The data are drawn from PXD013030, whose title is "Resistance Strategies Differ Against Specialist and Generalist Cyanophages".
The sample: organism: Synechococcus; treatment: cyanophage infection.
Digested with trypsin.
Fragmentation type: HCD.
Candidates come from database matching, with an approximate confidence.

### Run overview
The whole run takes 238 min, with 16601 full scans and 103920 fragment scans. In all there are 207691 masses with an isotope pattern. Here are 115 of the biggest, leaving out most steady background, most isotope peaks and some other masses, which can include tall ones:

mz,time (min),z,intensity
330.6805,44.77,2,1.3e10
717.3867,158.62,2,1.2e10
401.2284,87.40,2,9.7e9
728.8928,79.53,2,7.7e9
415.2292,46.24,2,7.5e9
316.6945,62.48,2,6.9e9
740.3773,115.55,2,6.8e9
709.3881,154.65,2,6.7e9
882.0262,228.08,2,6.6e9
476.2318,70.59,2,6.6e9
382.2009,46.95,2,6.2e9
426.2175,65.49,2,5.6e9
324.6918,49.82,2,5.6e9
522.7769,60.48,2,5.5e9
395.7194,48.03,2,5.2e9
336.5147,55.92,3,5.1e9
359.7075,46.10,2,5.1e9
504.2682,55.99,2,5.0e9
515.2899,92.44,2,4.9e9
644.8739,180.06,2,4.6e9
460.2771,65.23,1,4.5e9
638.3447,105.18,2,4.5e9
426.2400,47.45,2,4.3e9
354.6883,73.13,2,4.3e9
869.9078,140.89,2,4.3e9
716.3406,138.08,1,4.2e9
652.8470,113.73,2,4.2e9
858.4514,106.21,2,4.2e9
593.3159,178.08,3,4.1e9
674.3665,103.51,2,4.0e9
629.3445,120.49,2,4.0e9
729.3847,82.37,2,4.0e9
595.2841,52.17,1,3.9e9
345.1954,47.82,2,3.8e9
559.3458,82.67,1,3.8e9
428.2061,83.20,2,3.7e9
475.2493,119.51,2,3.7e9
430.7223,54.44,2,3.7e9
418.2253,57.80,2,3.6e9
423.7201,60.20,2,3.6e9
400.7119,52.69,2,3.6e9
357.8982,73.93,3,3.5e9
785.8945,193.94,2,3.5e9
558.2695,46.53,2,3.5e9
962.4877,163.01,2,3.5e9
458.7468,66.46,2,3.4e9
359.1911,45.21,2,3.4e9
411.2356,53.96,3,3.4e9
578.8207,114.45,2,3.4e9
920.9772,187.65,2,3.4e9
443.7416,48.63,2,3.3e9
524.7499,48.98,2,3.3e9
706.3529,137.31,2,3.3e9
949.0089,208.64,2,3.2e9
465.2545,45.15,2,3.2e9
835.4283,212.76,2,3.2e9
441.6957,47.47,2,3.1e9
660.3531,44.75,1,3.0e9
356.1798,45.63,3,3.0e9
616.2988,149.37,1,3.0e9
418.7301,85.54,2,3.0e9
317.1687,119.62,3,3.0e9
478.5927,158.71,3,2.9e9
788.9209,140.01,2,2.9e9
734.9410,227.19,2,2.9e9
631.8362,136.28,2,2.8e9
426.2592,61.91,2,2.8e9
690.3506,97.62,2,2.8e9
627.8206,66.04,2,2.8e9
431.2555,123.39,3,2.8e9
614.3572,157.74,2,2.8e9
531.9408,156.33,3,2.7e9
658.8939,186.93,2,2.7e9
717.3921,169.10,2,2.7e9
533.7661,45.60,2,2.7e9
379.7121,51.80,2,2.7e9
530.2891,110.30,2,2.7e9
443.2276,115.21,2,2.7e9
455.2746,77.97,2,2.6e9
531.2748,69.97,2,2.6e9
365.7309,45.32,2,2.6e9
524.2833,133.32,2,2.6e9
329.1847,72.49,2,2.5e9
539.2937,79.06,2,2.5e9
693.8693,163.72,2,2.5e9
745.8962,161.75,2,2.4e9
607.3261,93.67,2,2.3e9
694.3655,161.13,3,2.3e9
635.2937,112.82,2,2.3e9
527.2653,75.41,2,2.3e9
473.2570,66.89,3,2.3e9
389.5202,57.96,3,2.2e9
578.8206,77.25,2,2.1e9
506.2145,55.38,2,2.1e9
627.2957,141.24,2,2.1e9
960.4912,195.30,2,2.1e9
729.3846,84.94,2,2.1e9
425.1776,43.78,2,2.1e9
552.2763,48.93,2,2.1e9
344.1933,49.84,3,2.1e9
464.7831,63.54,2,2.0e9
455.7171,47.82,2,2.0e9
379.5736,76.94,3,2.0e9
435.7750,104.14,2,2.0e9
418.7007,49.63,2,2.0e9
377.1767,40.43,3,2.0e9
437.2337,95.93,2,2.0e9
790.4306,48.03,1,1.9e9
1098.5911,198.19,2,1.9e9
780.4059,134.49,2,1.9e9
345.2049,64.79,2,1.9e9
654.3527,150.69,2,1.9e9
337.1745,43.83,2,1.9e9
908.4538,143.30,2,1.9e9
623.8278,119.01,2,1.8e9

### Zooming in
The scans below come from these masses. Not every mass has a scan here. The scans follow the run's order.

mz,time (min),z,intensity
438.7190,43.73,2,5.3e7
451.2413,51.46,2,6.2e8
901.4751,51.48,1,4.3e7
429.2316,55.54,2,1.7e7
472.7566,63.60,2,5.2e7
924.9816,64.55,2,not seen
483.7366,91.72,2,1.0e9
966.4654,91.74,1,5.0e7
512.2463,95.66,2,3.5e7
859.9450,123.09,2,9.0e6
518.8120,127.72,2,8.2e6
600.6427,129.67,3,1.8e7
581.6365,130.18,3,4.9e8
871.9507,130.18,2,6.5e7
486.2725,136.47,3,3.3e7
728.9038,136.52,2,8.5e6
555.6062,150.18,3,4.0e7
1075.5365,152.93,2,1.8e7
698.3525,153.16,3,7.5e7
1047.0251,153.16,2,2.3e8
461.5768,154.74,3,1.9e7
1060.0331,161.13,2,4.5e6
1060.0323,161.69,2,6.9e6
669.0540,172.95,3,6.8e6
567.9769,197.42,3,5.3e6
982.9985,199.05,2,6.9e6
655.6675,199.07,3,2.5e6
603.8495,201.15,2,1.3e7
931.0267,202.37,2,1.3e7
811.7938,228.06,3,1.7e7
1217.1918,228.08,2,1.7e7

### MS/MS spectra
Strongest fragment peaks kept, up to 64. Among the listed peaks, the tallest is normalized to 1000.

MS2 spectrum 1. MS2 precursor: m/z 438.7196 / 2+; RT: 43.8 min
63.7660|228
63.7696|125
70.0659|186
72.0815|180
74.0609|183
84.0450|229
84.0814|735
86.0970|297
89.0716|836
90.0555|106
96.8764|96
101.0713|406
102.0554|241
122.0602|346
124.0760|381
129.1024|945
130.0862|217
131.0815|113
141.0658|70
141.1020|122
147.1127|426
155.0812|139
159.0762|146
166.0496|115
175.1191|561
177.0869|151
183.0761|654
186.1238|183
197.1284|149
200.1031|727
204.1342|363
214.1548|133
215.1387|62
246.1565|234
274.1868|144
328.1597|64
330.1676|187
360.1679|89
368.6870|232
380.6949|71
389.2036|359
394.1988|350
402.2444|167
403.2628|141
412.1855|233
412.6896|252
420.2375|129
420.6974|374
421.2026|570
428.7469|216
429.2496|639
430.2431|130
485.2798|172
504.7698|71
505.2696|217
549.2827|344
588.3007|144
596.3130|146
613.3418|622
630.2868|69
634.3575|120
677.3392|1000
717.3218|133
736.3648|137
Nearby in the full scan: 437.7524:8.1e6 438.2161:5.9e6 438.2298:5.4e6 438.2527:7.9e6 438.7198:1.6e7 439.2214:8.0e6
Fragment matches: 175.12 y1 +R; 274.19 y2 +V; 402.24 y3 +Q; 549.28 y4 +M[Oxidation]; 677.34 y5 +Q; 200.10 b2 +AQ; 328.16 b3 +Q; 485.28 y4-CH4SO; 613.34 y5-CH4SO; 183.08 b2-NH3; 72.08 imm V; 84.05 imm Q-NH3; 101.07 imm Q
What it could be:
  AQQM[Oxidation]QVR, very likely, 90%

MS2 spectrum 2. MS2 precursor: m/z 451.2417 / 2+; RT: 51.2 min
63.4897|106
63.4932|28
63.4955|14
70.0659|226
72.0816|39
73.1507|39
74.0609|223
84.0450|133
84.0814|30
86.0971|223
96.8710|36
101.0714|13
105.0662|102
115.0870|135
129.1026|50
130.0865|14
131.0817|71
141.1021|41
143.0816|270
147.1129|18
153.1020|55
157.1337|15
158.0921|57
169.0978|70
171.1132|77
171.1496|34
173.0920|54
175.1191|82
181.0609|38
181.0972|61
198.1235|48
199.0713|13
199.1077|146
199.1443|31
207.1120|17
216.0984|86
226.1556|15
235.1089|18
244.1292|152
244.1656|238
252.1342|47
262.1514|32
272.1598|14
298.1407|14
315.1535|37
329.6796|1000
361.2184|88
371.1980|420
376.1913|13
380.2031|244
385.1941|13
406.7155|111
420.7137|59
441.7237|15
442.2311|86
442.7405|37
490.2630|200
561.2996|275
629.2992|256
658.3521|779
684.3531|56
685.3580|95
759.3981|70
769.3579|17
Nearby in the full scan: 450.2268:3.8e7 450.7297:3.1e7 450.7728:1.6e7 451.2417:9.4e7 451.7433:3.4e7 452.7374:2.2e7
Fragment matches: 175.12 y1 +R; 262.15 y2 +S; 361.22 y3 +V; 490.26 y4 +E; 561.30 y5 +A; 658.35 y6 +P; 329.68 y6^2; 759.40 y7 +T; 380.20 y7^2; 143.08 b2 +AA; 244.13 b3 +T; 158.09 y1-NH3; 371.20 y7-H2O^2; 406.72 y8-H2O^2; 115.09 a2; 442.23 precursor-H2O^2; 141.10 internal PA-CO; 169.10 internal PA; 171.11 internal TP-CO; 173.09 internal AT; 181.10 internal TP-H2O; 199.11 internal TP; 298.14 internal PAE; 70.07 imm P; 72.08 imm V; 74.06 imm T; 84.05 imm E-H2O
What it could be:
  AATPAEVSR, near certain, 99%

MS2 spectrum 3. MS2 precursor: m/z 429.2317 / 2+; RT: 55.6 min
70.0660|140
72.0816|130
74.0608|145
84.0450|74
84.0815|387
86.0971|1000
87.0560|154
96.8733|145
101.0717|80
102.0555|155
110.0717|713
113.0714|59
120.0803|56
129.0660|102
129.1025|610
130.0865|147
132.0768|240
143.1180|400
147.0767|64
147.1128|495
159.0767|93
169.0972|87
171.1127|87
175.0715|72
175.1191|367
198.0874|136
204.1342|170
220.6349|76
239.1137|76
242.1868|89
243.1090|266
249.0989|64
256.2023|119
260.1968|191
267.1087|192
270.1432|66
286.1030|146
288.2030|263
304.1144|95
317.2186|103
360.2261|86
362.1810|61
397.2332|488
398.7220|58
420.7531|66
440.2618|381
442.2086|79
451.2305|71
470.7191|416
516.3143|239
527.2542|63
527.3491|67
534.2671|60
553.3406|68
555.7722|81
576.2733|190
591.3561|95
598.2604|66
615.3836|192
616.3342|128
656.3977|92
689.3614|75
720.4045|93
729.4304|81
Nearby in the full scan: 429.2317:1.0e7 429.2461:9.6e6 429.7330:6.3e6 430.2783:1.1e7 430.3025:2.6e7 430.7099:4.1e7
Fragment matches: 147.11 y1 +K; 260.20 y2 +L; 591.36 y5 +LAM[Oxidation]; 267.11 b2 +HE; 451.23 b4 +LA; 598.26 b5 +M[Oxidation]; 129.10 y1-H2O; 130.09 y1-NH3; 242.19 y2-H2O; 656.40 y6-CH4SO; 249.10 b2-H2O; 362.18 b3-H2O; 534.27 b5-CH4SO; 239.11 a2; 397.23 precursor-CH4SO^2; 84.05 imm E-H2O; 84.08 imm K-NH3; 86.10 imm L/I; 102.06 imm E; 110.07 imm H
What it could be:
  HELAM[Oxidation]LK, near certain, 99%

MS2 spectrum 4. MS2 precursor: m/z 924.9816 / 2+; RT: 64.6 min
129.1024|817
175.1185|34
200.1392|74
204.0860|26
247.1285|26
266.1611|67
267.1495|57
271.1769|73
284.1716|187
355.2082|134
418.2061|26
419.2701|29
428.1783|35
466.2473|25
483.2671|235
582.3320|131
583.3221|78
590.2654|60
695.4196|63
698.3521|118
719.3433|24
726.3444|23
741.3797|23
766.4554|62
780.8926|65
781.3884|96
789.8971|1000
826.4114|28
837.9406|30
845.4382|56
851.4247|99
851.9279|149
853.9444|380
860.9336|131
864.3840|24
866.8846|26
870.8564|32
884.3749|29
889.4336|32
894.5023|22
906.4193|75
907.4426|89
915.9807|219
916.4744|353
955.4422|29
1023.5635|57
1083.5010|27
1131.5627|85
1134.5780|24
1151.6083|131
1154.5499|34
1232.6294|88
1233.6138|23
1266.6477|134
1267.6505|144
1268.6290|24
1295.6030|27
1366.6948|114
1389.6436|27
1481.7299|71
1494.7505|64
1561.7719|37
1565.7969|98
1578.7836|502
Fragment matches: 284.17 y2 +HK; 355.21 y3 +A; 483.27 y4 +Q; 582.33 y5 +V; 695.42 y6 +L; 766.46 y7 +A; 894.50 y8 +Q; 1023.56 y9 +E; 1151.61 y10 +Q; 1266.65 y11 +D; 1481.73 y13 +SQ; 741.38 y13^2; 1578.78 y14 +P; 789.90 y14^2; 853.94 y15^2 +K; 271.18 b3 +AAK; 583.32 b6 +PSQ; 698.35 b7 +D; 826.41 b8 +Q; 955.44 b9 +E; 1083.50 b10 +Q; 1154.55 b11 +A; 1267.65 b12 +L; 1366.69 b13 +V; 1494.75 b14 +Q; 1565.80 b15 +A; 851.93 b16^2 +H; 129.10 y1-H2O; 266.16 y2-H2O; 267.15 y2-NH3; 466.25 y4-NH3; 1134.58 y10-NH3; 1561.77 y14-NH3; 780.89 y14-H2O^2; 781.39 y14-NH3^2; 845.44 y15-NH3^2; 915.98 precursor-H2O^2; 916.47 precursor-NH3^2; 200.14 internal AK; 428.18 internal PSQD
What it could be:
  AAKPSQDQEQALVQAHK, near certain, 99%

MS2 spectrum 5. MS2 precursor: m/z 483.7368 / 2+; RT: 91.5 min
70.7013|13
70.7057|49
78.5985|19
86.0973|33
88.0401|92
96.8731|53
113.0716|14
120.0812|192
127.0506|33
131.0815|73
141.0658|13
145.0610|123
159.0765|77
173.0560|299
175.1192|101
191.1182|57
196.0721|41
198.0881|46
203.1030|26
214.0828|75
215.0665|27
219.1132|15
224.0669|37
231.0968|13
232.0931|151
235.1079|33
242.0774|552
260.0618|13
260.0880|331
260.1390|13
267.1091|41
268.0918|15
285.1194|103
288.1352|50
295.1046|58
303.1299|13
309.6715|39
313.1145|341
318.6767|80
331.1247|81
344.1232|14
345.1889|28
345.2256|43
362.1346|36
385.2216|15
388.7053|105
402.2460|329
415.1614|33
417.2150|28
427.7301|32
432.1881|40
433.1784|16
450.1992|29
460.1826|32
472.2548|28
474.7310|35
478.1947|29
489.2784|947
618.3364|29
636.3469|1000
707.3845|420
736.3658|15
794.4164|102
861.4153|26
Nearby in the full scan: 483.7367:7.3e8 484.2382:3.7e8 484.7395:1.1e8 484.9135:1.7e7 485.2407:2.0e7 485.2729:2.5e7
Fragment matches: 175.12 y1 +R; 345.23 y3 +GL; 402.25 y4 +G; 489.28 y5 +S; 636.35 y6 +F; 318.68 y6^2; 707.38 y7 +A; 794.42 y8 +S; 173.06 b2 +DG; 260.09 b3 +S; 331.12 b4 +A; 478.19 b5 +F; 385.22 y4-NH3; 472.25 y5-NH3; 618.34 y6-H2O; 309.67 y6-H2O^2; 345.19 y7-H2O^2; 388.71 y8-H2O^2; 417.22 y9-H2O^2; 242.08 b3-H2O; 313.11 b4-H2O; 460.18 b5-H2O; 88.04 a1; 145.06 a2; 232.09 a3; 303.13 a4; 450.20 a5; 474.73 precursor-H2O^2; 131.08 internal SA-CO; 141.07 internal SA-H2O; 159.08 internal SA; 191.12 internal AF-CO; 219.11 internal AF; 235.11 internal FS; 86.10 imm L/I; 120.08 imm F
What it could be:
  DGSAFSGGLR, near certain, 99%

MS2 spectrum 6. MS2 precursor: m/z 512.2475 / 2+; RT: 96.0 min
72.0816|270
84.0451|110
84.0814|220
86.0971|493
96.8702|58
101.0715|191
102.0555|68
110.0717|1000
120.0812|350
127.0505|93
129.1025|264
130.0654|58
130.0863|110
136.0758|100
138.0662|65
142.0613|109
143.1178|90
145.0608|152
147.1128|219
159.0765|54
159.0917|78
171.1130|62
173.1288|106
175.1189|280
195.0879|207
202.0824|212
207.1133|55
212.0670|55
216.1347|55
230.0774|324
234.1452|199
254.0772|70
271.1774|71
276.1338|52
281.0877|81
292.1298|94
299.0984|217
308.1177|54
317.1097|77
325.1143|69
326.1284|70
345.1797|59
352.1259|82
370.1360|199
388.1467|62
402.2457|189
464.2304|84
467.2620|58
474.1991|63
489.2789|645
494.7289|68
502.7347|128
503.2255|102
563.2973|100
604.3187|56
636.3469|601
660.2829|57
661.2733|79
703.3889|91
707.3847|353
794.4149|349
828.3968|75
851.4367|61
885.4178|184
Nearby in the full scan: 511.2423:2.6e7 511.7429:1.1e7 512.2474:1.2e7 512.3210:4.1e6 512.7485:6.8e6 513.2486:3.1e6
Relative to scan 5, this peptide measures about 57.02 Da heavier. The peaks in common include that scan's y1, y4, y5, y6, y7 and y8. Moved by the same mass: scan 5's b2 to 230.08, b3 to 317.11, b4 to 388.15.
Fragment matches: 175.12 y1 +R; 402.25 y4 +GGL; 489.28 y5 +S; 636.35 y6 +F; 707.38 y7 +A; 794.41 y8 +S; 851.44 y9 +G; 230.08 b2 +[Carbamidomethyl]-DG; 317.11 b3 +S; 388.15 b4 +A; 271.18 y2-NH3; 212.07 b2-H2O; 299.10 b3-H2O; 370.14 b4-H2O; 145.06 a1; 202.08 a2; 143.12 internal GL-CO; 159.08 internal SA; 171.11 internal GL; 292.13 internal FSG; 86.10 imm L/I; 120.08 imm F
What it could be:
  [Carbamidomethyl]-DGSAFSGGLR, likely, 80%
  D[Carbamidomethyl]GSAFSGGLR, long shot, 10%

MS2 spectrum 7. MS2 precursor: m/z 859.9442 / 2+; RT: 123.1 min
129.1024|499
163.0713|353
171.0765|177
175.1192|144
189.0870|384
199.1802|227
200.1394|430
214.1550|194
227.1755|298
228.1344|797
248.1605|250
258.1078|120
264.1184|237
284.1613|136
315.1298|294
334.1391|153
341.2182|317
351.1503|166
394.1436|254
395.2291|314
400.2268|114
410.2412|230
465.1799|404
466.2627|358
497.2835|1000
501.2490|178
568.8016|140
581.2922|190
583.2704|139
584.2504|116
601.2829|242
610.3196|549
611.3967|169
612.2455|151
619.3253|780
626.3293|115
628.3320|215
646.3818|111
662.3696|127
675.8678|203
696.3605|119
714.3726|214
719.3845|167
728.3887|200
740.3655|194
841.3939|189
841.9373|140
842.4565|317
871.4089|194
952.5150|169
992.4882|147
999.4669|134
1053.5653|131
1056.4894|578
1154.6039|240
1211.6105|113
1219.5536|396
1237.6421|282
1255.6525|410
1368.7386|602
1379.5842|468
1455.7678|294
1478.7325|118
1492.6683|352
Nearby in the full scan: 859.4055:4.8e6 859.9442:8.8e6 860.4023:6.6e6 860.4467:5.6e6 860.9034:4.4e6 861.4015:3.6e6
Fragment matches: 163.07 y2 +SG; 264.12 y3 +T; 351.15 y4 +S; 227.18 b2 +LL; 952.52 b8; 1053.57 b9 +T; 1154.60 b10 +T; 1255.65 b11 +T; 628.33 b11^2; 1368.74 b12 +L; 1455.77 b13 +S; 728.39 b13^2; 568.80 b10-H2O^2; 1237.64 b11-H2O; 619.33 b11-H2O^2; 675.87 b12-H2O^2; 719.38 b13-H2O^2; 199.18 a2
What it could be:
  LLVERPEDTTTLSTSG, near certain, 99%

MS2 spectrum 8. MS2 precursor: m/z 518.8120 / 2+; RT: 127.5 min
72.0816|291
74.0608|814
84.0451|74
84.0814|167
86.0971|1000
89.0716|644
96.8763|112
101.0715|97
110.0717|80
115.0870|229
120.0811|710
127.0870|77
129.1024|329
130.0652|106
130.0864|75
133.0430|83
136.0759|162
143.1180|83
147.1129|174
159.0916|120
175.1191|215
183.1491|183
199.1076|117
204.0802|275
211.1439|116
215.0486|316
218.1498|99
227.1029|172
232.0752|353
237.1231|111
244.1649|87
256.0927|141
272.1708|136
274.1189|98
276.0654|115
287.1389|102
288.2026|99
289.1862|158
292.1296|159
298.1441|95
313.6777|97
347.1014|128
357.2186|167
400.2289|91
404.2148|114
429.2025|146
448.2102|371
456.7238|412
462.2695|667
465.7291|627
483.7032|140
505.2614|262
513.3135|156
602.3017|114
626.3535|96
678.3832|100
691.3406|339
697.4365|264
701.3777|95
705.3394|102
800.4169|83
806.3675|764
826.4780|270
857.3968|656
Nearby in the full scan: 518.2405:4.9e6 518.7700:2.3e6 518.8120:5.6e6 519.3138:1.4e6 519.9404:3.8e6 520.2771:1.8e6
Fragment matches: 175.12 y1 +R; 272.17 y2 +P; 400.23 y3 +Q; 513.31 y4 +L; 697.44 y6 +AL; 826.48 y7 +E; 462.27 y8^2 +P; 211.14 b2 +LP; 183.15 a2; 84.05 imm E-H2O; 86.10 imm L/I; 101.07 imm Q
What it could be:
  LPEALLQPR, near certain, 99%

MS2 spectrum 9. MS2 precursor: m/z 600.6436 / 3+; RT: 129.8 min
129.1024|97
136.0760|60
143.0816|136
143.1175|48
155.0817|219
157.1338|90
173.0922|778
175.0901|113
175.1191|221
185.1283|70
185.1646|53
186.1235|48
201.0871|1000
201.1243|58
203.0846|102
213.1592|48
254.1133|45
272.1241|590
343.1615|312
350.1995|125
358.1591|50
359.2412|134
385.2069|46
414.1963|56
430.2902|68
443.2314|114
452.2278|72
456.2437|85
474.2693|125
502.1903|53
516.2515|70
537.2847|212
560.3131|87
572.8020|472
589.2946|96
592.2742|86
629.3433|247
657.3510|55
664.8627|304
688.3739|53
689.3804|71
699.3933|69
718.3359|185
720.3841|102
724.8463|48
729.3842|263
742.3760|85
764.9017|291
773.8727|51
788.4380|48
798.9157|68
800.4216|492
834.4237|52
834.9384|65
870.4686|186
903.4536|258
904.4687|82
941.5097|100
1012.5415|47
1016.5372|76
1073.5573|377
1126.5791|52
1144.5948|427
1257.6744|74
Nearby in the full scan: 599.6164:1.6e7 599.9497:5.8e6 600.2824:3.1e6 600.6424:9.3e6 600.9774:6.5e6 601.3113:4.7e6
Fragment matches: 175.12 y1 +R; 359.24 y3 +AI; 474.27 y4 +D; 589.29 y5 +D; 718.34 y6 +E; 903.45 y7 +K[Carbamidomethyl]; 452.23 y7^2; 1016.54 y8 +L; 1073.56 y9 +G; 537.28 y9^2; 1144.59 y10 +A; 572.80 y10^2; 1257.67 y11 +I; 629.34 y11^2; 664.86 y12^2 +A; 729.38 y13^2 +E; 764.90 y14^2 +A; 800.42 y15^2 +A; 201.09 b2 +AE; 272.12 b3 +A; 343.16 b4 +A; 1126.58 y10-H2O; 720.38 y13-H2O^2; 254.11 b3-H2O; 173.09 a2; 143.08 internal AA; 157.13 internal AI-CO; 185.13 internal AI; 385.21 internal AEAI
What it could be:
  AEAAEAIAGLK[Carbamidomethyl]EDDAIR, very likely, 90%

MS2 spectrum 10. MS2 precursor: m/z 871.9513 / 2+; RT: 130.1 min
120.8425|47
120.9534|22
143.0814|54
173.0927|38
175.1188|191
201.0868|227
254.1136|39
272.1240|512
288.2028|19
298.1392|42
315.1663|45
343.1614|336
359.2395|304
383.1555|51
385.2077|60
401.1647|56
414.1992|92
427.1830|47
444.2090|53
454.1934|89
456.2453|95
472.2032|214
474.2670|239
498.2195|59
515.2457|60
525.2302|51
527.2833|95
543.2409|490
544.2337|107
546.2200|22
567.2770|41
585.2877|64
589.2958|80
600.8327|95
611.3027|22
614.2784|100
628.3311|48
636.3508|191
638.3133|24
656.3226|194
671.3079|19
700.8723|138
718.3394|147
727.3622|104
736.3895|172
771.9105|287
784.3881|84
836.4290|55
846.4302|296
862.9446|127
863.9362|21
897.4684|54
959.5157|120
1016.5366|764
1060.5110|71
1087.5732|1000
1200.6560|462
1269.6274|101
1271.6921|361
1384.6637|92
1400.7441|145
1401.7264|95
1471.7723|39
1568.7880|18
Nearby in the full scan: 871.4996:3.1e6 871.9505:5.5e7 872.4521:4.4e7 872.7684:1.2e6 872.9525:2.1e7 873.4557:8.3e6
Compared with scan 9, the neutral mass is about 57.02 Da lighter. Recurring here: scan 9's b2, b3, b4, y1, y3, y4, y5 and y6. Moved by the same mass: scan 9's y7 to 846.43, y8 to 959.52, y9 to 1016.54, y10 to 1087.57, y11 to 1200.66.
Fragment matches: 175.12 y1 +R; 288.20 y2 +I; 359.24 y3 +A; 474.27 y4 +D; 589.30 y5 +D; 718.34 y6 +E; 846.43 y7 +K; 959.52 y8 +L; 1016.54 y9 +G; 1087.57 y10 +A; 1200.66 y11 +I; 600.83 y11^2; 1271.69 y12 +A; 636.35 y12^2; 1400.74 y13 +E; 700.87 y13^2; 1471.77 y14 +A; 736.39 y14^2; 771.91 y15^2 +A; 836.43 y16^2 +E; 201.09 b2 +AE; 272.12 b3 +A; 343.16 b4 +A; 472.20 b5 +E; 543.24 b6 +A; 656.32 b7 +I; 727.36 b8 +A; 784.39 b9 +G; 897.47 b10 +L; 1269.63 b13 +KED; 1384.66 b14 +D; 1568.79 b16 +AI; 254.11 b3-H2O; 454.19 b5-H2O; 525.23 b6-H2O; 638.31 b7-H2O; 173.09 a2; 315.17 a4; 444.21 a5; 515.25 a6; 628.33 a7; 862.94 precursor-H2O^2; 143.08 internal AA; 385.21 internal AEAI; 401.16 internal EAAE
What it could be:
  AEAAEAIAGLKEDDAIR, near certain, 99%

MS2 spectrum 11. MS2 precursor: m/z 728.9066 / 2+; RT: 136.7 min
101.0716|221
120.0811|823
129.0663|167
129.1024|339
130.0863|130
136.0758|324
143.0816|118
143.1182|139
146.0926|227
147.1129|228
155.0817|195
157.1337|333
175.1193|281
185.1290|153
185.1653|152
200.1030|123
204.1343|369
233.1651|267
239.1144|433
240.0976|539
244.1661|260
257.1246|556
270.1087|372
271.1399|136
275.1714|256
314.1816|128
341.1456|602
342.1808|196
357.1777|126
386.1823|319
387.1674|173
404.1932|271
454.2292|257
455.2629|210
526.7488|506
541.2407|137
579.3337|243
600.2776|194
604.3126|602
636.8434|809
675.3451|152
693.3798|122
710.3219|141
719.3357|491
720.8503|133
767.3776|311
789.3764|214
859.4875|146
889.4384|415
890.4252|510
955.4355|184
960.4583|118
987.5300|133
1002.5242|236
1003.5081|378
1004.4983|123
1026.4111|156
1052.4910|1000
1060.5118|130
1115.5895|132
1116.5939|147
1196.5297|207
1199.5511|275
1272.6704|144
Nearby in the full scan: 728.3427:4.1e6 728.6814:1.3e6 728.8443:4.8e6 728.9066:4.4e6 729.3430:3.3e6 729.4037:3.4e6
Fragment matches: 147.11 y1 +K; 204.13 y2 +G; 275.17 y3 +A; 859.49 y8; 579.33 y11^2 +GIQ; 1272.67 y12 +N[Deamidated]; 636.84 y12^2; 693.38 y13^2 +L; 185.13 b2 +AL; 357.18 b4 +N[Deamidated]G; 129.10 y1-H2O; 130.09 y1-NH3; 157.13 a2; 101.07 imm Q
What it could be:
  ALN[Deamidated]GIQLDKDLAGK, near certain, 99%

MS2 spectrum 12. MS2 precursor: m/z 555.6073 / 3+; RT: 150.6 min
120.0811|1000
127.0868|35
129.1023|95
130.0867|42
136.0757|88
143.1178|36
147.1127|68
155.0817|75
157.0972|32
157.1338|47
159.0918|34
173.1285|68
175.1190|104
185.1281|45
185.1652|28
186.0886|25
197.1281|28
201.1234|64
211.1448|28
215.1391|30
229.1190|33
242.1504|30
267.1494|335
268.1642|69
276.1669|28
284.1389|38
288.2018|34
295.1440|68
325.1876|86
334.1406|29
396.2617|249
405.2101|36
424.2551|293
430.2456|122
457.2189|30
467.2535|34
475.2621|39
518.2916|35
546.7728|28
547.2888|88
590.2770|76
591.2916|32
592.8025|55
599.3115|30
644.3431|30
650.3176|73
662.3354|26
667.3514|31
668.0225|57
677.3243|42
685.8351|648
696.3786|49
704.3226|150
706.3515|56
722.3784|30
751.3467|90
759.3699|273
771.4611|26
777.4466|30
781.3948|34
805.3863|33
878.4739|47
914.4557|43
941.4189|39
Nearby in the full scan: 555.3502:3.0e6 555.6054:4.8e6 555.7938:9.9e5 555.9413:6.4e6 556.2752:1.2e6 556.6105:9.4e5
Fragment matches: 147.11 y1 +K; 430.25 y3 +PW; 590.28 y4 +C[Carbamidomethyl]; 704.32 y5 +N; 914.46 y7 +PL; 592.80 y9^2 +RN; 650.32 y10^2 +D; 685.84 y11^2 +A; 759.37 y12^2 +F; 295.14 b2 +FF; 751.35 b6; 129.10 y1-H2O; 130.09 y1-NH3; 677.32 y11-NH3^2; 267.15 a2; 211.14 internal PL; 284.14 internal PW; 325.19 internal NPL; 334.14 internal FAD; 457.22 internal ADRN; 120.08 imm F; 159.09 imm W
What it could be:
  FFADRNPLNC[Carbamidomethyl]PWK, near certain, 99%

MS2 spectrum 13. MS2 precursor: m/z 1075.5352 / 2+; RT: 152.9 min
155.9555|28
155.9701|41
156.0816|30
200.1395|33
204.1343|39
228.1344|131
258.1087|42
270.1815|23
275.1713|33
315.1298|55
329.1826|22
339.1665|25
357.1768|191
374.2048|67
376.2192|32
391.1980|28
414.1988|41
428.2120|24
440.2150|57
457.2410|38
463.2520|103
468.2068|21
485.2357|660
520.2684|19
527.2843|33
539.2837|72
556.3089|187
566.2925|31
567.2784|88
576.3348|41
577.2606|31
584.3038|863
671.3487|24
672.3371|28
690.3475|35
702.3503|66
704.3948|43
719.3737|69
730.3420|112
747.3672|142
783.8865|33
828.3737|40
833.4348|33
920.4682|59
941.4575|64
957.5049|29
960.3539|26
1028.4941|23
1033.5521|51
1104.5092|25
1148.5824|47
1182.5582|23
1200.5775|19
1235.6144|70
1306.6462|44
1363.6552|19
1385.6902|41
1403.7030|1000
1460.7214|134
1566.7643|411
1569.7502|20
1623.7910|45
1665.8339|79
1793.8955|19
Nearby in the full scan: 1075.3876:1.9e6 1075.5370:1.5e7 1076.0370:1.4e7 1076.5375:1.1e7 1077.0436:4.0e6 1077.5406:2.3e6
Fragment matches: 204.13 y2 +GK; 275.17 y3 +A; 376.22 y4 +T; 463.25 y5 +S; 576.33 y6 +I; 704.39 y7 +Q; 833.43 y8 +E; 920.47 y9 +S; 1033.55 y10 +L; 1148.58 y11 +D; 1235.61 y12 +S; 1306.65 y13 +A; 1403.70 y14 +P; 702.35 y14^2; 1566.76 y15 +Y; 783.89 y15^2; 1665.83 y16 +V; 1793.90 y17 +Q; 228.13 b2 +[Carbamidomethyl]-LG; 357.18 b3 +E; 485.24 b4 +Q; 584.30 b5 +V; 747.37 b6 +Y; 1385.69 y14-H2O; 339.17 b3-H2O; 468.21 b4-NH3; 566.29 b5-H2O; 567.28 b5-NH3; 730.34 b6-NH3; 200.14 a2; 329.18 a3; 457.24 a4; 556.31 a5; 719.37 a6; 258.11 internal EQ; 315.13 internal GEQ; 391.20 internal QVY; 414.20 internal GEQV
What it could be:
  [Carbamidomethyl]-LGEQVYPASDLSEQISTAGK, toss-up, 60%

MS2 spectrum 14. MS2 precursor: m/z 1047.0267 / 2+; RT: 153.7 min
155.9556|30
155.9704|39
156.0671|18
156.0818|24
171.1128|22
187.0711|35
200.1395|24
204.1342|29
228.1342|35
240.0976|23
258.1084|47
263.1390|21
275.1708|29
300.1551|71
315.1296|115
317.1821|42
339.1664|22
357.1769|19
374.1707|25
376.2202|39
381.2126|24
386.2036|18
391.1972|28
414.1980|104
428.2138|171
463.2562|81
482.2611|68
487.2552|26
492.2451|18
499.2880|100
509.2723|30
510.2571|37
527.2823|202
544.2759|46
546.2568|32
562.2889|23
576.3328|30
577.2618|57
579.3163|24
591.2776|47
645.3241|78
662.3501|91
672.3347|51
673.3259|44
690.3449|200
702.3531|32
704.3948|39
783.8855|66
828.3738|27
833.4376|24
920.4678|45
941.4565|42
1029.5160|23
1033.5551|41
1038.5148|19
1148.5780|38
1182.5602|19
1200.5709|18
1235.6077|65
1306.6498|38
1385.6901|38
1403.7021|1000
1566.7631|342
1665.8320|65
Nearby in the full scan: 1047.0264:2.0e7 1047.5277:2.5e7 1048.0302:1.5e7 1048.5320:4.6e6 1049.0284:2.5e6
Fragment matches: 204.13 y2 +GK; 275.17 y3 +A; 376.22 y4 +T; 576.33 y6 +IS; 704.39 y7 +Q; 833.44 y8 +E; 920.47 y9 +S; 1033.56 y10 +L; 1148.58 y11 +D; 1235.61 y12 +S; 1306.65 y13 +A; 1403.70 y14 +P; 702.35 y14^2; 1566.76 y15 +Y; 783.89 y15^2; 1665.83 y16 +V; 171.11 b2 +LG; 300.16 b3 +E; 428.21 b4 +Q; 527.28 b5 +V; 690.34 b6 +Y; 1385.69 y14-H2O; 509.27 b5-H2O; 510.26 b5-NH3; 672.33 b6-H2O; 499.29 a5; 662.35 a6; 1038.51 precursor-NH3^2; 187.07 internal GE; 200.14 internal QV-CO; 228.13 internal QV; 240.10 internal EQ-H2O; 258.11 internal EQ; 263.14 internal VY; 315.13 internal GEQ; 339.17 internal EQV-H2O; 357.18 internal EQV; 391.20 internal QVY; 414.20 internal GEQV
What it could be:
  LGEQVYPASDLSEQISTAGK, near certain, 99%

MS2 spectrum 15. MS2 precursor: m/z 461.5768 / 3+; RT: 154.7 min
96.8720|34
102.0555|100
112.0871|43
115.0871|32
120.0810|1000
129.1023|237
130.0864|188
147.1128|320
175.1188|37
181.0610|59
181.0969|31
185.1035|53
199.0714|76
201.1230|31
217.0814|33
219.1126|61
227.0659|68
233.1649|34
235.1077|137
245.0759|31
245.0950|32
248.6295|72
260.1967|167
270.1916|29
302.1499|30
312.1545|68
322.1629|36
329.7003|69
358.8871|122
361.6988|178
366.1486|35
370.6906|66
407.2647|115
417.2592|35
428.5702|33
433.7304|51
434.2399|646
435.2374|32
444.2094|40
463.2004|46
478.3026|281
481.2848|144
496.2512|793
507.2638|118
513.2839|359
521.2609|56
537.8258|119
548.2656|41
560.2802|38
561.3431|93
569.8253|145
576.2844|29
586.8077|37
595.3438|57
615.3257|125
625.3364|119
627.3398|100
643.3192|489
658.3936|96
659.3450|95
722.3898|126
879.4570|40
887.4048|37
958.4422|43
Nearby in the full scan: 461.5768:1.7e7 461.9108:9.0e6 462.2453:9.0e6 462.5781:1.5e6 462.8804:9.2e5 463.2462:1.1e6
Fragment matches: 147.11 y1 +K; 260.20 y2 +I; 407.26 y3 +F; 478.30 y4 +A; 625.34 y5 +M[Oxidation]; 722.39 y6 +P; 361.70 y6^2; 435.24 y7^2 +F; 513.28 y8^2 +R; 569.83 y9^2 +I; 627.34 y10^2 +D; 245.08 b2 +ED; 129.10 y1-H2O; 130.09 y1-NH3; 561.34 y5-CH4SO; 658.39 y6-CH4SO; 329.70 y6-CH4SO^2; 481.28 y8-CH4SO^2; 537.83 y9-CH4SO^2; 595.34 y10-CH4SO^2; 227.07 b2-H2O; 496.25 b4-H2O; 248.63 b4-H2O^2; 643.32 b5-H2O; 322.16 b5-H2O^2; 370.69 b6-H2O^2; 887.40 b7-H2O; 444.21 b7-H2O^2; 958.44 b8-H2O; 102.06 a1; 217.08 a2; 219.11 internal AF; 245.10 internal PM[Oxidation]; 270.19 internal IR; 366.15 internal M[Oxidation]AF; 417.26 internal IRF; 463.20 internal FPM[Oxidation]A; 548.27 internal RFPM[Oxidation]; 576.28 internal PM[Oxidation]AFI; 112.09 imm R-NH3; 120.08 imm F
What it could be:
  EDIRFPM[Oxidation]AFIK, near certain, 99%

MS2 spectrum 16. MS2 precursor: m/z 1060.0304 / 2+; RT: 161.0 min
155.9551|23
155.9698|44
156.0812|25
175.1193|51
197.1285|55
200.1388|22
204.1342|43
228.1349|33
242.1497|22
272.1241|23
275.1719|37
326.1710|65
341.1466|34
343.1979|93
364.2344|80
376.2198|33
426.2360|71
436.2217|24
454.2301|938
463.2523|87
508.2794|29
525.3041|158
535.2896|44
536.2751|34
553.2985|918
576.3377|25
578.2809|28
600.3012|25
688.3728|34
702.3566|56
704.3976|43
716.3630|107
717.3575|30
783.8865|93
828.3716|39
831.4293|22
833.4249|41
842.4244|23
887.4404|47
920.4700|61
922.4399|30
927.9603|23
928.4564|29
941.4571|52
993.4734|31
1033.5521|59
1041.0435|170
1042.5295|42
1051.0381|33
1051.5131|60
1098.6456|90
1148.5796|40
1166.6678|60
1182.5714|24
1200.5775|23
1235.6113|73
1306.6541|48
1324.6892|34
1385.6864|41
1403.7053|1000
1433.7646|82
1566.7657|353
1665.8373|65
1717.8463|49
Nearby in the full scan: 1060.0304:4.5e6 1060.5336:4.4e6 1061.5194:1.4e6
Against scan 14, the neutral mass is about 26.01 Da heavier. The peaks in common include that scan's y11, y12, y13, y14, y14^2, y15, y15^2 and y16. Shifted by that mass: that scan's b3 to 326.17, b4 to 454.23, b5 to 553.30, b6 to 716.36.
Fragment matches: 204.13 y2 +GK; 275.17 y3 +A; 376.22 y4 +T; 463.25 y5 +S; 576.34 y6 +I; 704.40 y7 +Q; 920.47 y9 +SE; 1033.55 y10 +L; 1148.58 y11 +D; 1235.61 y12 +S; 1306.65 y13 +A; 1403.71 y14 +P; 702.36 y14^2; 1566.77 y15 +Y; 783.89 y15^2; 1665.84 y16 +V; 197.13 b2 +[Delta:H(2)C(2)]-LG; 326.17 b3 +E; 454.23 b4 +Q; 553.30 b5 +V; 716.36 b6 +Y; 508.28 y10-H2O^2; 1385.69 y14-H2O; 436.22 b4-H2O; 535.29 b5-H2O; 536.28 b5-NH3; 1182.57 b11-NH3; 426.24 a4; 525.30 a5; 1051.51 precursor-NH3^2; 200.14 internal QV-CO; 228.13 internal QV; 242.15 internal QI
What it could be:
  [Delta:H(2)C(2)]-LGEQVYPASDLSEQISTAGK, likely, 70%

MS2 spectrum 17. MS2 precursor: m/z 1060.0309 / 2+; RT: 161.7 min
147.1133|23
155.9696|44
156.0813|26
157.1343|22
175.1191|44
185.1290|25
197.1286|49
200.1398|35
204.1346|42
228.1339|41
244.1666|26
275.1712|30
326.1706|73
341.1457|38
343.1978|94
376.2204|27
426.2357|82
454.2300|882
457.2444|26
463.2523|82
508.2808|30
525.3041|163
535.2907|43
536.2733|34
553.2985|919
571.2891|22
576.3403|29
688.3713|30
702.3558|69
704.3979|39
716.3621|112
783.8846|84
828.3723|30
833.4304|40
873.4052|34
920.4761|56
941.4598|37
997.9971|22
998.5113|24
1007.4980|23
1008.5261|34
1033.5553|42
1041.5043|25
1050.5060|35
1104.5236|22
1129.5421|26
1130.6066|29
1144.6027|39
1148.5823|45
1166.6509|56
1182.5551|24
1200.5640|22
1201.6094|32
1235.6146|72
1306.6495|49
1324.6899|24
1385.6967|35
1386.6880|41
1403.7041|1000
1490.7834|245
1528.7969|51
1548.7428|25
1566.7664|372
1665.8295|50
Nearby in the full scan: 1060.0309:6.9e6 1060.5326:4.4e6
Against scan 14, this peptide measures about 26.01 Da heavier. Shared peaks include that scan's y11, y12, y13, y14, y14^2, y15, y15^2 and y16. Shifted by that mass: that scan's b3 to 326.17, b4 to 454.23, b5 to 553.30, b6 to 716.36.
Fragment matches: 147.11 y1 +K; 204.13 y2 +G; 275.17 y3 +A; 376.22 y4 +T; 463.25 y5 +S; 576.34 y6 +I; 704.40 y7 +Q; 833.43 y8 +E; 920.48 y9 +S; 1033.56 y10 +L; 1148.58 y11 +D; 1235.61 y12 +S; 1306.65 y13 +A; 1403.70 y14 +P; 702.36 y14^2; 1566.77 y15 +Y; 783.88 y15^2; 1665.83 y16 +V; 197.13 b2 +[Delta:H(2)C(2)]-LG; 326.17 b3 +E; 454.23 b4 +Q; 553.30 b5 +V; 716.36 b6 +Y; 508.28 y10-H2O^2; 1385.70 y14-H2O; 1386.69 y14-NH3; 1548.74 y15-H2O; 535.29 b5-H2O; 536.27 b5-NH3; 426.24 a4; 525.30 a5; 688.37 a6; 200.14 internal QV-CO; 228.13 internal QV
What it could be:
  [Delta:H(2)C(2)]-LGEQVYPASDLSEQISTAGK, likely, 80%

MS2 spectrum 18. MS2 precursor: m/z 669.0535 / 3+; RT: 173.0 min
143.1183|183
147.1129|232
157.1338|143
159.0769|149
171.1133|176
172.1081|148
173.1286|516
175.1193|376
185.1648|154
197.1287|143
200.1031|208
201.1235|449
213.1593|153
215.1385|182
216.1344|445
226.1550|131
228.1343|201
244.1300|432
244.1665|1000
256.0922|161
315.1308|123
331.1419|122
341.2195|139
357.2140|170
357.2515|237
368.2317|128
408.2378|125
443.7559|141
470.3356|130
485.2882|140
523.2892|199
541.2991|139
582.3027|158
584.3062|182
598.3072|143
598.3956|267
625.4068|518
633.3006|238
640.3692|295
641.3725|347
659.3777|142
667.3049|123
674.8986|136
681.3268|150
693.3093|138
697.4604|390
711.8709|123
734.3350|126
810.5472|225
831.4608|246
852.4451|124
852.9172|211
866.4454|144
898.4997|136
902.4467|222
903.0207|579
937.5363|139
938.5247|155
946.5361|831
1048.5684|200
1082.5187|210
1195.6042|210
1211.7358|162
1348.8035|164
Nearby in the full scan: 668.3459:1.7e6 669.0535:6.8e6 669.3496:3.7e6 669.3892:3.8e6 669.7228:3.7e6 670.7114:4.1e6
Fragment matches: 147.11 y1 +K; 244.17 y2 +P; 357.25 y3 +L; 470.34 y4 +I; 598.40 y5 +Q; 697.46 y6 +V; 810.55 y7 +L; 1211.74 y12; 1348.80 y13 +H; 674.90 y13^2; 903.02 y17^2; 946.54 y18^2 +S; 201.12 b2 +IS; 1082.52 b11; 1195.60 b12 +L; 598.31 b12^2; 226.16 y2-H2O; 937.54 y18-H2O^2; 173.13 a2; 143.12 internal GL-CO; 171.11 internal GL; 185.16 internal LV-CO; 213.16 internal LV; 228.13 internal VQ; 341.22 internal LVQ
What it could be:
  ISSQQLHSSGGLLVQILPK, near certain, 99%

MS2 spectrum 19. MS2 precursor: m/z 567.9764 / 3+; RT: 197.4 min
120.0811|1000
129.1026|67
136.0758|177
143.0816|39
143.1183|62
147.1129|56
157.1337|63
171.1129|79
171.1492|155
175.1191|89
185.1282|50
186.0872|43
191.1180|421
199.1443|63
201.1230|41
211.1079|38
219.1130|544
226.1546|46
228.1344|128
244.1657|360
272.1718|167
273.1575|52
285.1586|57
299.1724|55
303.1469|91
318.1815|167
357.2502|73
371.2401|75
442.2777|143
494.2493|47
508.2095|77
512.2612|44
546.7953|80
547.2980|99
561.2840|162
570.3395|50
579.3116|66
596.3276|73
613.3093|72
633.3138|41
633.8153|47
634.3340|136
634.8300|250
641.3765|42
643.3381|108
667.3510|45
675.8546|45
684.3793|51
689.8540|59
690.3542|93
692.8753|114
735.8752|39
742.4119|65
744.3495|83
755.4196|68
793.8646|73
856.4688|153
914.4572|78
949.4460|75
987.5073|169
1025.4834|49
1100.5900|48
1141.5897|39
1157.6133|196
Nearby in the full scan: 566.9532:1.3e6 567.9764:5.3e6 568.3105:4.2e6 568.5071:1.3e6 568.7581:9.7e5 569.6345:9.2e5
Fragment matches: 147.11 y1 +K; 244.17 y2 +P; 357.25 y3 +L; 641.38 y5 +FH; 755.42 y6 +N; 856.47 y7 +T; 987.51 y8 +M; 1100.59 y9 +L; 1157.61 y10 +G; 579.31 y10^2; 643.34 y11^2 +Q; 692.88 y12^2 +V; 742.41 y13^2 +V; 219.11 b2 +FA; 318.18 b3 +V; 129.10 y1-H2O; 226.15 y2-H2O; 634.33 y11-H2O^2; 634.83 y11-NH3^2; 191.12 a2; 143.12 internal AV-CO; 171.11 internal AV; 171.15 internal VV-CO; 186.09 internal QG; 199.14 internal VV; 228.13 internal VQ; 285.16 internal VQG; 299.17 internal QGL; 512.26 internal NFHL; 120.08 imm F
What it could be:
  FAVVQGLMTNFHLPK, near certain, 99%

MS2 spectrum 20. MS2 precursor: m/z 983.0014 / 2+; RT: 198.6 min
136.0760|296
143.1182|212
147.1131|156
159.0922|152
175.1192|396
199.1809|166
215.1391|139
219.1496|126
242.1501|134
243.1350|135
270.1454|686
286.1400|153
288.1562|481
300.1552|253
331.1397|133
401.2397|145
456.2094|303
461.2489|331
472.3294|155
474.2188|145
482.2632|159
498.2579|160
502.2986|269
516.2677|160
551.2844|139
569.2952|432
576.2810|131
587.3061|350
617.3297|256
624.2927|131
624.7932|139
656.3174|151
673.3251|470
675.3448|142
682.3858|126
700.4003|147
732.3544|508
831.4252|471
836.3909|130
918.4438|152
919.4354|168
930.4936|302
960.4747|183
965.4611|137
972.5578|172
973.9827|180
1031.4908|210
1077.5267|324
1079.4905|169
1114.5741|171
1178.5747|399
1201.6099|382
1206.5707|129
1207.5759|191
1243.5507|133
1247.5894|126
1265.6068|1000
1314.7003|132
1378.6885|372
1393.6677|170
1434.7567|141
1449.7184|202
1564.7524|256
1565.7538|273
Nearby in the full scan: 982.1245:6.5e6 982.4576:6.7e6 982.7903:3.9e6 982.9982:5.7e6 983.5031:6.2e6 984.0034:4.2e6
Fragment matches: 147.11 y1 +K; 502.30 y4 +NQL; 617.33 y5 +D; 732.35 y6 +D; 831.43 y7 +V; 930.49 y8 +V; 1077.53 y9 +M[Oxidation]; 1178.57 y10 +T; 1265.61 y11 +S; 1378.69 y12 +L; 1449.72 y13 +A; 1564.75 y14 +D; 288.16 b3 +SSI; 401.24 b4 +I; 516.27 b5 +D; 587.31 b6 +A; 1114.57 y10-CH4SO; 1201.61 y11-CH4SO; 1247.59 y11-H2O; 624.79 y11-NH3^2; 1314.70 y12-CH4SO; 270.15 b3-H2O; 498.26 b5-H2O; 569.30 b6-H2O; 682.39 b7-H2O; 973.98 precursor-H2O^2; 242.15 internal QL; 300.16 internal IDA; 1565.75 y14 isotope
What it could be:
  SSIIDALSTM[Oxidation]VVDDNQLK, near certain, 99%

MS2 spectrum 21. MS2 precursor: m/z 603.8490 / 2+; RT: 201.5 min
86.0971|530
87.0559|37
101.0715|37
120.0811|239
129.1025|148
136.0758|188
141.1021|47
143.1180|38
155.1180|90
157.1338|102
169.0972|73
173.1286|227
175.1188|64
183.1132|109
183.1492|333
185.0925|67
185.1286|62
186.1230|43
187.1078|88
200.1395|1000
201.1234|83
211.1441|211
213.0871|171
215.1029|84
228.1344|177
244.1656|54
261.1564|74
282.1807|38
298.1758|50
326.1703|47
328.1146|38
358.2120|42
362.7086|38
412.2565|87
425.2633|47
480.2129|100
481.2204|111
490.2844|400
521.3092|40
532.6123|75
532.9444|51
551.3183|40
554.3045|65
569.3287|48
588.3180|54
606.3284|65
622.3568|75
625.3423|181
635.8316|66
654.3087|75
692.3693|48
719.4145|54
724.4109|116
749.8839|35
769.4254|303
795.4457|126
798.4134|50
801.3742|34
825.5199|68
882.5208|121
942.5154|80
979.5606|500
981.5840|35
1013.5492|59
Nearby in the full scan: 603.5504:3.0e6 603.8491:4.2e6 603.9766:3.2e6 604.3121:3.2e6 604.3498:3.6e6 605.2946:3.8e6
Fragment matches: 261.16 y2 +NK; 521.31 y4 +FI; 622.36 y5 +T; 769.43 y6 +F; 979.56 y8 +PI; 490.28 y8^2; 228.13 b2 +NI; 129.10 y1-H2O; 87.06 a1; 200.14 a2; 183.15 internal IP-CO; 211.14 internal IP; 358.21 internal PIF; 606.33 internal PIFTF; 719.41 internal PIFTFI; 86.10 imm L/I; 120.08 imm F
What it could be:
  NIPIFTFINK, near certain, 99%
Likely co-fragmented peptide: VDPDLGAEAFAVAEHLR, 3+, precursor 603.98. Ions: 175.12 y1; 215.10 b2; 425.26 y3; 554.30 y4; 625.34 y5; 724.41 y6; 795.45 y7; 942.52 y8; 1013.55 y9

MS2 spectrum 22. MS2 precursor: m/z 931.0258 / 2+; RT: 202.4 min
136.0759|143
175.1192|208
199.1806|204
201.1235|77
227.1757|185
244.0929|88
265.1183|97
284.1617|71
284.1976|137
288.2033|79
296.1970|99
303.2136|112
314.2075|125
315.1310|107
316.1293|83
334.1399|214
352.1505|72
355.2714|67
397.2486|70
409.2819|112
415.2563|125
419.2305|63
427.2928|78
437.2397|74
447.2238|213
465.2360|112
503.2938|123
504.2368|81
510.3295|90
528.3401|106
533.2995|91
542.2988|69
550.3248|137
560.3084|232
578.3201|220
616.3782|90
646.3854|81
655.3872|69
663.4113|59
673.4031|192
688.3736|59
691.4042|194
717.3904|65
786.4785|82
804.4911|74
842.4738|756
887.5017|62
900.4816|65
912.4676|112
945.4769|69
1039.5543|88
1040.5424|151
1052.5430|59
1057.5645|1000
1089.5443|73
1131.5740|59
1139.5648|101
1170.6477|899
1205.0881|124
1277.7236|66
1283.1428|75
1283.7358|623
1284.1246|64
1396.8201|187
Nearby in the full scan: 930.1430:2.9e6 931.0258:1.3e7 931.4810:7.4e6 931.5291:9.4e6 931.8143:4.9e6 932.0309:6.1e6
Fragment matches: 175.12 y1 +R; 288.20 y2 +I; 503.29 y4 +SQ; 616.38 y5 +L; 842.47 y7 +PE; 1057.56 y9 +QS; 1170.65 y10 +L; 1283.74 y11 +L; 1396.82 y12 +L; 265.12 b2 +YT; 352.15 b3 +S; 465.24 b4 +L; 578.32 b5 +L; 691.40 b6 +L; 804.49 b7 +L; 1039.55 y9-H2O; 1040.54 y9-NH3; 334.14 b3-H2O; 447.22 b4-H2O; 560.31 b5-H2O; 786.48 b7-H2O; 437.24 a4; 550.32 a5; 663.41 a6; 199.18 internal LL-CO; 201.12 internal SL; 227.18 internal LL; 296.20 internal SLL-H2O; 314.21 internal SLL; 415.26 internal TSLL; 427.29 internal SLLL; 136.08 imm Y
What it could be:
  YTSLLLLQSPELSQIR, near certain, 99%

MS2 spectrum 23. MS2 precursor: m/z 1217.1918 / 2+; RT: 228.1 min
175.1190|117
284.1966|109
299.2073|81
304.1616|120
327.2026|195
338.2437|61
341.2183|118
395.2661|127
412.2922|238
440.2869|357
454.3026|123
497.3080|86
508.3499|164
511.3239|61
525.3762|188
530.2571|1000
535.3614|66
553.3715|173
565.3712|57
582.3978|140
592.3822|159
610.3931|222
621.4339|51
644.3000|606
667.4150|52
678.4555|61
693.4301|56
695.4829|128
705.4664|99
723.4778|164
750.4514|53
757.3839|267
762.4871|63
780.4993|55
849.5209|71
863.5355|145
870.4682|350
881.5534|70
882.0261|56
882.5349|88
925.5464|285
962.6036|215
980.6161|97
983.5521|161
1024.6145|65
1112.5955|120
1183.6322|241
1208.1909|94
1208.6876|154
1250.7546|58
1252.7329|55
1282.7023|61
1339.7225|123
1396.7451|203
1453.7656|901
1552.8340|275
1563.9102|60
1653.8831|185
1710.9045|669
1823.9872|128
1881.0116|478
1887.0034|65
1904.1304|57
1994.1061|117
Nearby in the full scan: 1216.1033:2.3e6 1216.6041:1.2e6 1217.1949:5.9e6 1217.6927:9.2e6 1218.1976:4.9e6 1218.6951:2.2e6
Fragment matches: 175.12 y1 +R; 304.16 y2 +E; 530.26 y4 +PE; 644.30 y5 +N; 757.38 y6 +L; 870.47 y7 +L; 983.55 y8 +I; 1112.60 y9 +E; 1183.63 y10 +A; 1282.70 y11 +V; 1339.72 y12 +G; 1396.75 y13 +G; 1453.77 y14 +G; 1552.83 y15 +V; 1653.88 y16 +T; 1710.90 y17 +G; 1823.99 y18 +L; 1881.01 y19 +G; 1994.11 y20 +L; 327.20 b4; 440.29 b5 +L; 553.37 b6 +L; 610.39 b7 +G; 723.48 b8 +L; 780.50 b9 +G; 881.55 b10 +T; 980.62 b11 +V; 1250.75 b15; 1563.91 b18 +AEI; 1904.13 b21 +LLN; 535.36 b6-H2O; 592.38 b7-H2O; 705.47 b8-H2O; 762.49 b9-H2O; 863.54 b10-H2O; 962.60 b11-H2O; 299.21 a4; 412.29 a5; 525.38 a6; 582.40 a7; 695.48 a8; 1208.19 precursor-H2O^2; 1208.69 precursor-NH3^2; 284.20 internal GLL; 341.22 internal LLN; 454.30 internal ILLN
What it could be:
  IGVGLLGLGTVGGGVAEILLNPEER, near certain, 99%

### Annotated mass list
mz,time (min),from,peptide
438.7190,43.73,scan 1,AQQM[Oxidation]QVR
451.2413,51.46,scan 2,AATPAEVSR
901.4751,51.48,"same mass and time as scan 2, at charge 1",AATPAEVSR
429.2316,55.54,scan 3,HELAM[Oxidation]LK
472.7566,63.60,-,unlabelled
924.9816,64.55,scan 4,AAKPSQDQEQALVQAHK
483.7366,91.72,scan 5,DGSAFSGGLR
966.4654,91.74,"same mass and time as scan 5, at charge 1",DGSAFSGGLR
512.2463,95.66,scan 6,[Carbamidomethyl]-DGSAFSGGLR (site uncertain)
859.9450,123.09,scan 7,LLVERPEDTTTLSTSG
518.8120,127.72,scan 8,LPEALLQPR
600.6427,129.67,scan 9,AEAAEAIAGLK[Carbamidomethyl]EDDAIR
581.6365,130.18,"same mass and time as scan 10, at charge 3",AEAAEAIAGLKEDDAIR
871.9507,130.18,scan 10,AEAAEAIAGLKEDDAIR
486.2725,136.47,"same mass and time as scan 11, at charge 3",ALN[Deamidated]GIQLDKDLAGK
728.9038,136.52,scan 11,ALN[Deamidated]GIQLDKDLAGK
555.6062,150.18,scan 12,FFADRNPLNC[Carbamidomethyl]PWK
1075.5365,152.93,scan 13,[Carbamidomethyl]-LGEQVYPASDLSEQISTAGK (uncertain)
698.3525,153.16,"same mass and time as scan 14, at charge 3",LGEQVYPASDLSEQISTAGK
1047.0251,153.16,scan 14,LGEQVYPASDLSEQISTAGK
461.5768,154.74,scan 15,EDIRFPM[Oxidation]AFIK
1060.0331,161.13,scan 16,[Delta:H(2)C(2)]-LGEQVYPASDLSEQISTAGK (uncertain)
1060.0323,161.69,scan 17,[Delta:H(2)C(2)]-LGEQVYPASDLSEQISTAGK (uncertain)
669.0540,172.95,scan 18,ISSQQLHSSGGLLVQILPK
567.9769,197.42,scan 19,FAVVQGLMTNFHLPK
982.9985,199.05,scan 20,SSIIDALSTM[Oxidation]VVDDNQLK
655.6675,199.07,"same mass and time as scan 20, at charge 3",SSIIDALSTM[Oxidation]VVDDNQLK
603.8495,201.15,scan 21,NIPIFTFINK
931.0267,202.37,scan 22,YTSLLLLQSPELSQIR
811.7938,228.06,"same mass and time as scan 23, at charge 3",IGVGLLGLGTVGGGVAEILLNPEER
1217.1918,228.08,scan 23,IGVGLLGLGTVGGGVAEILLNPEER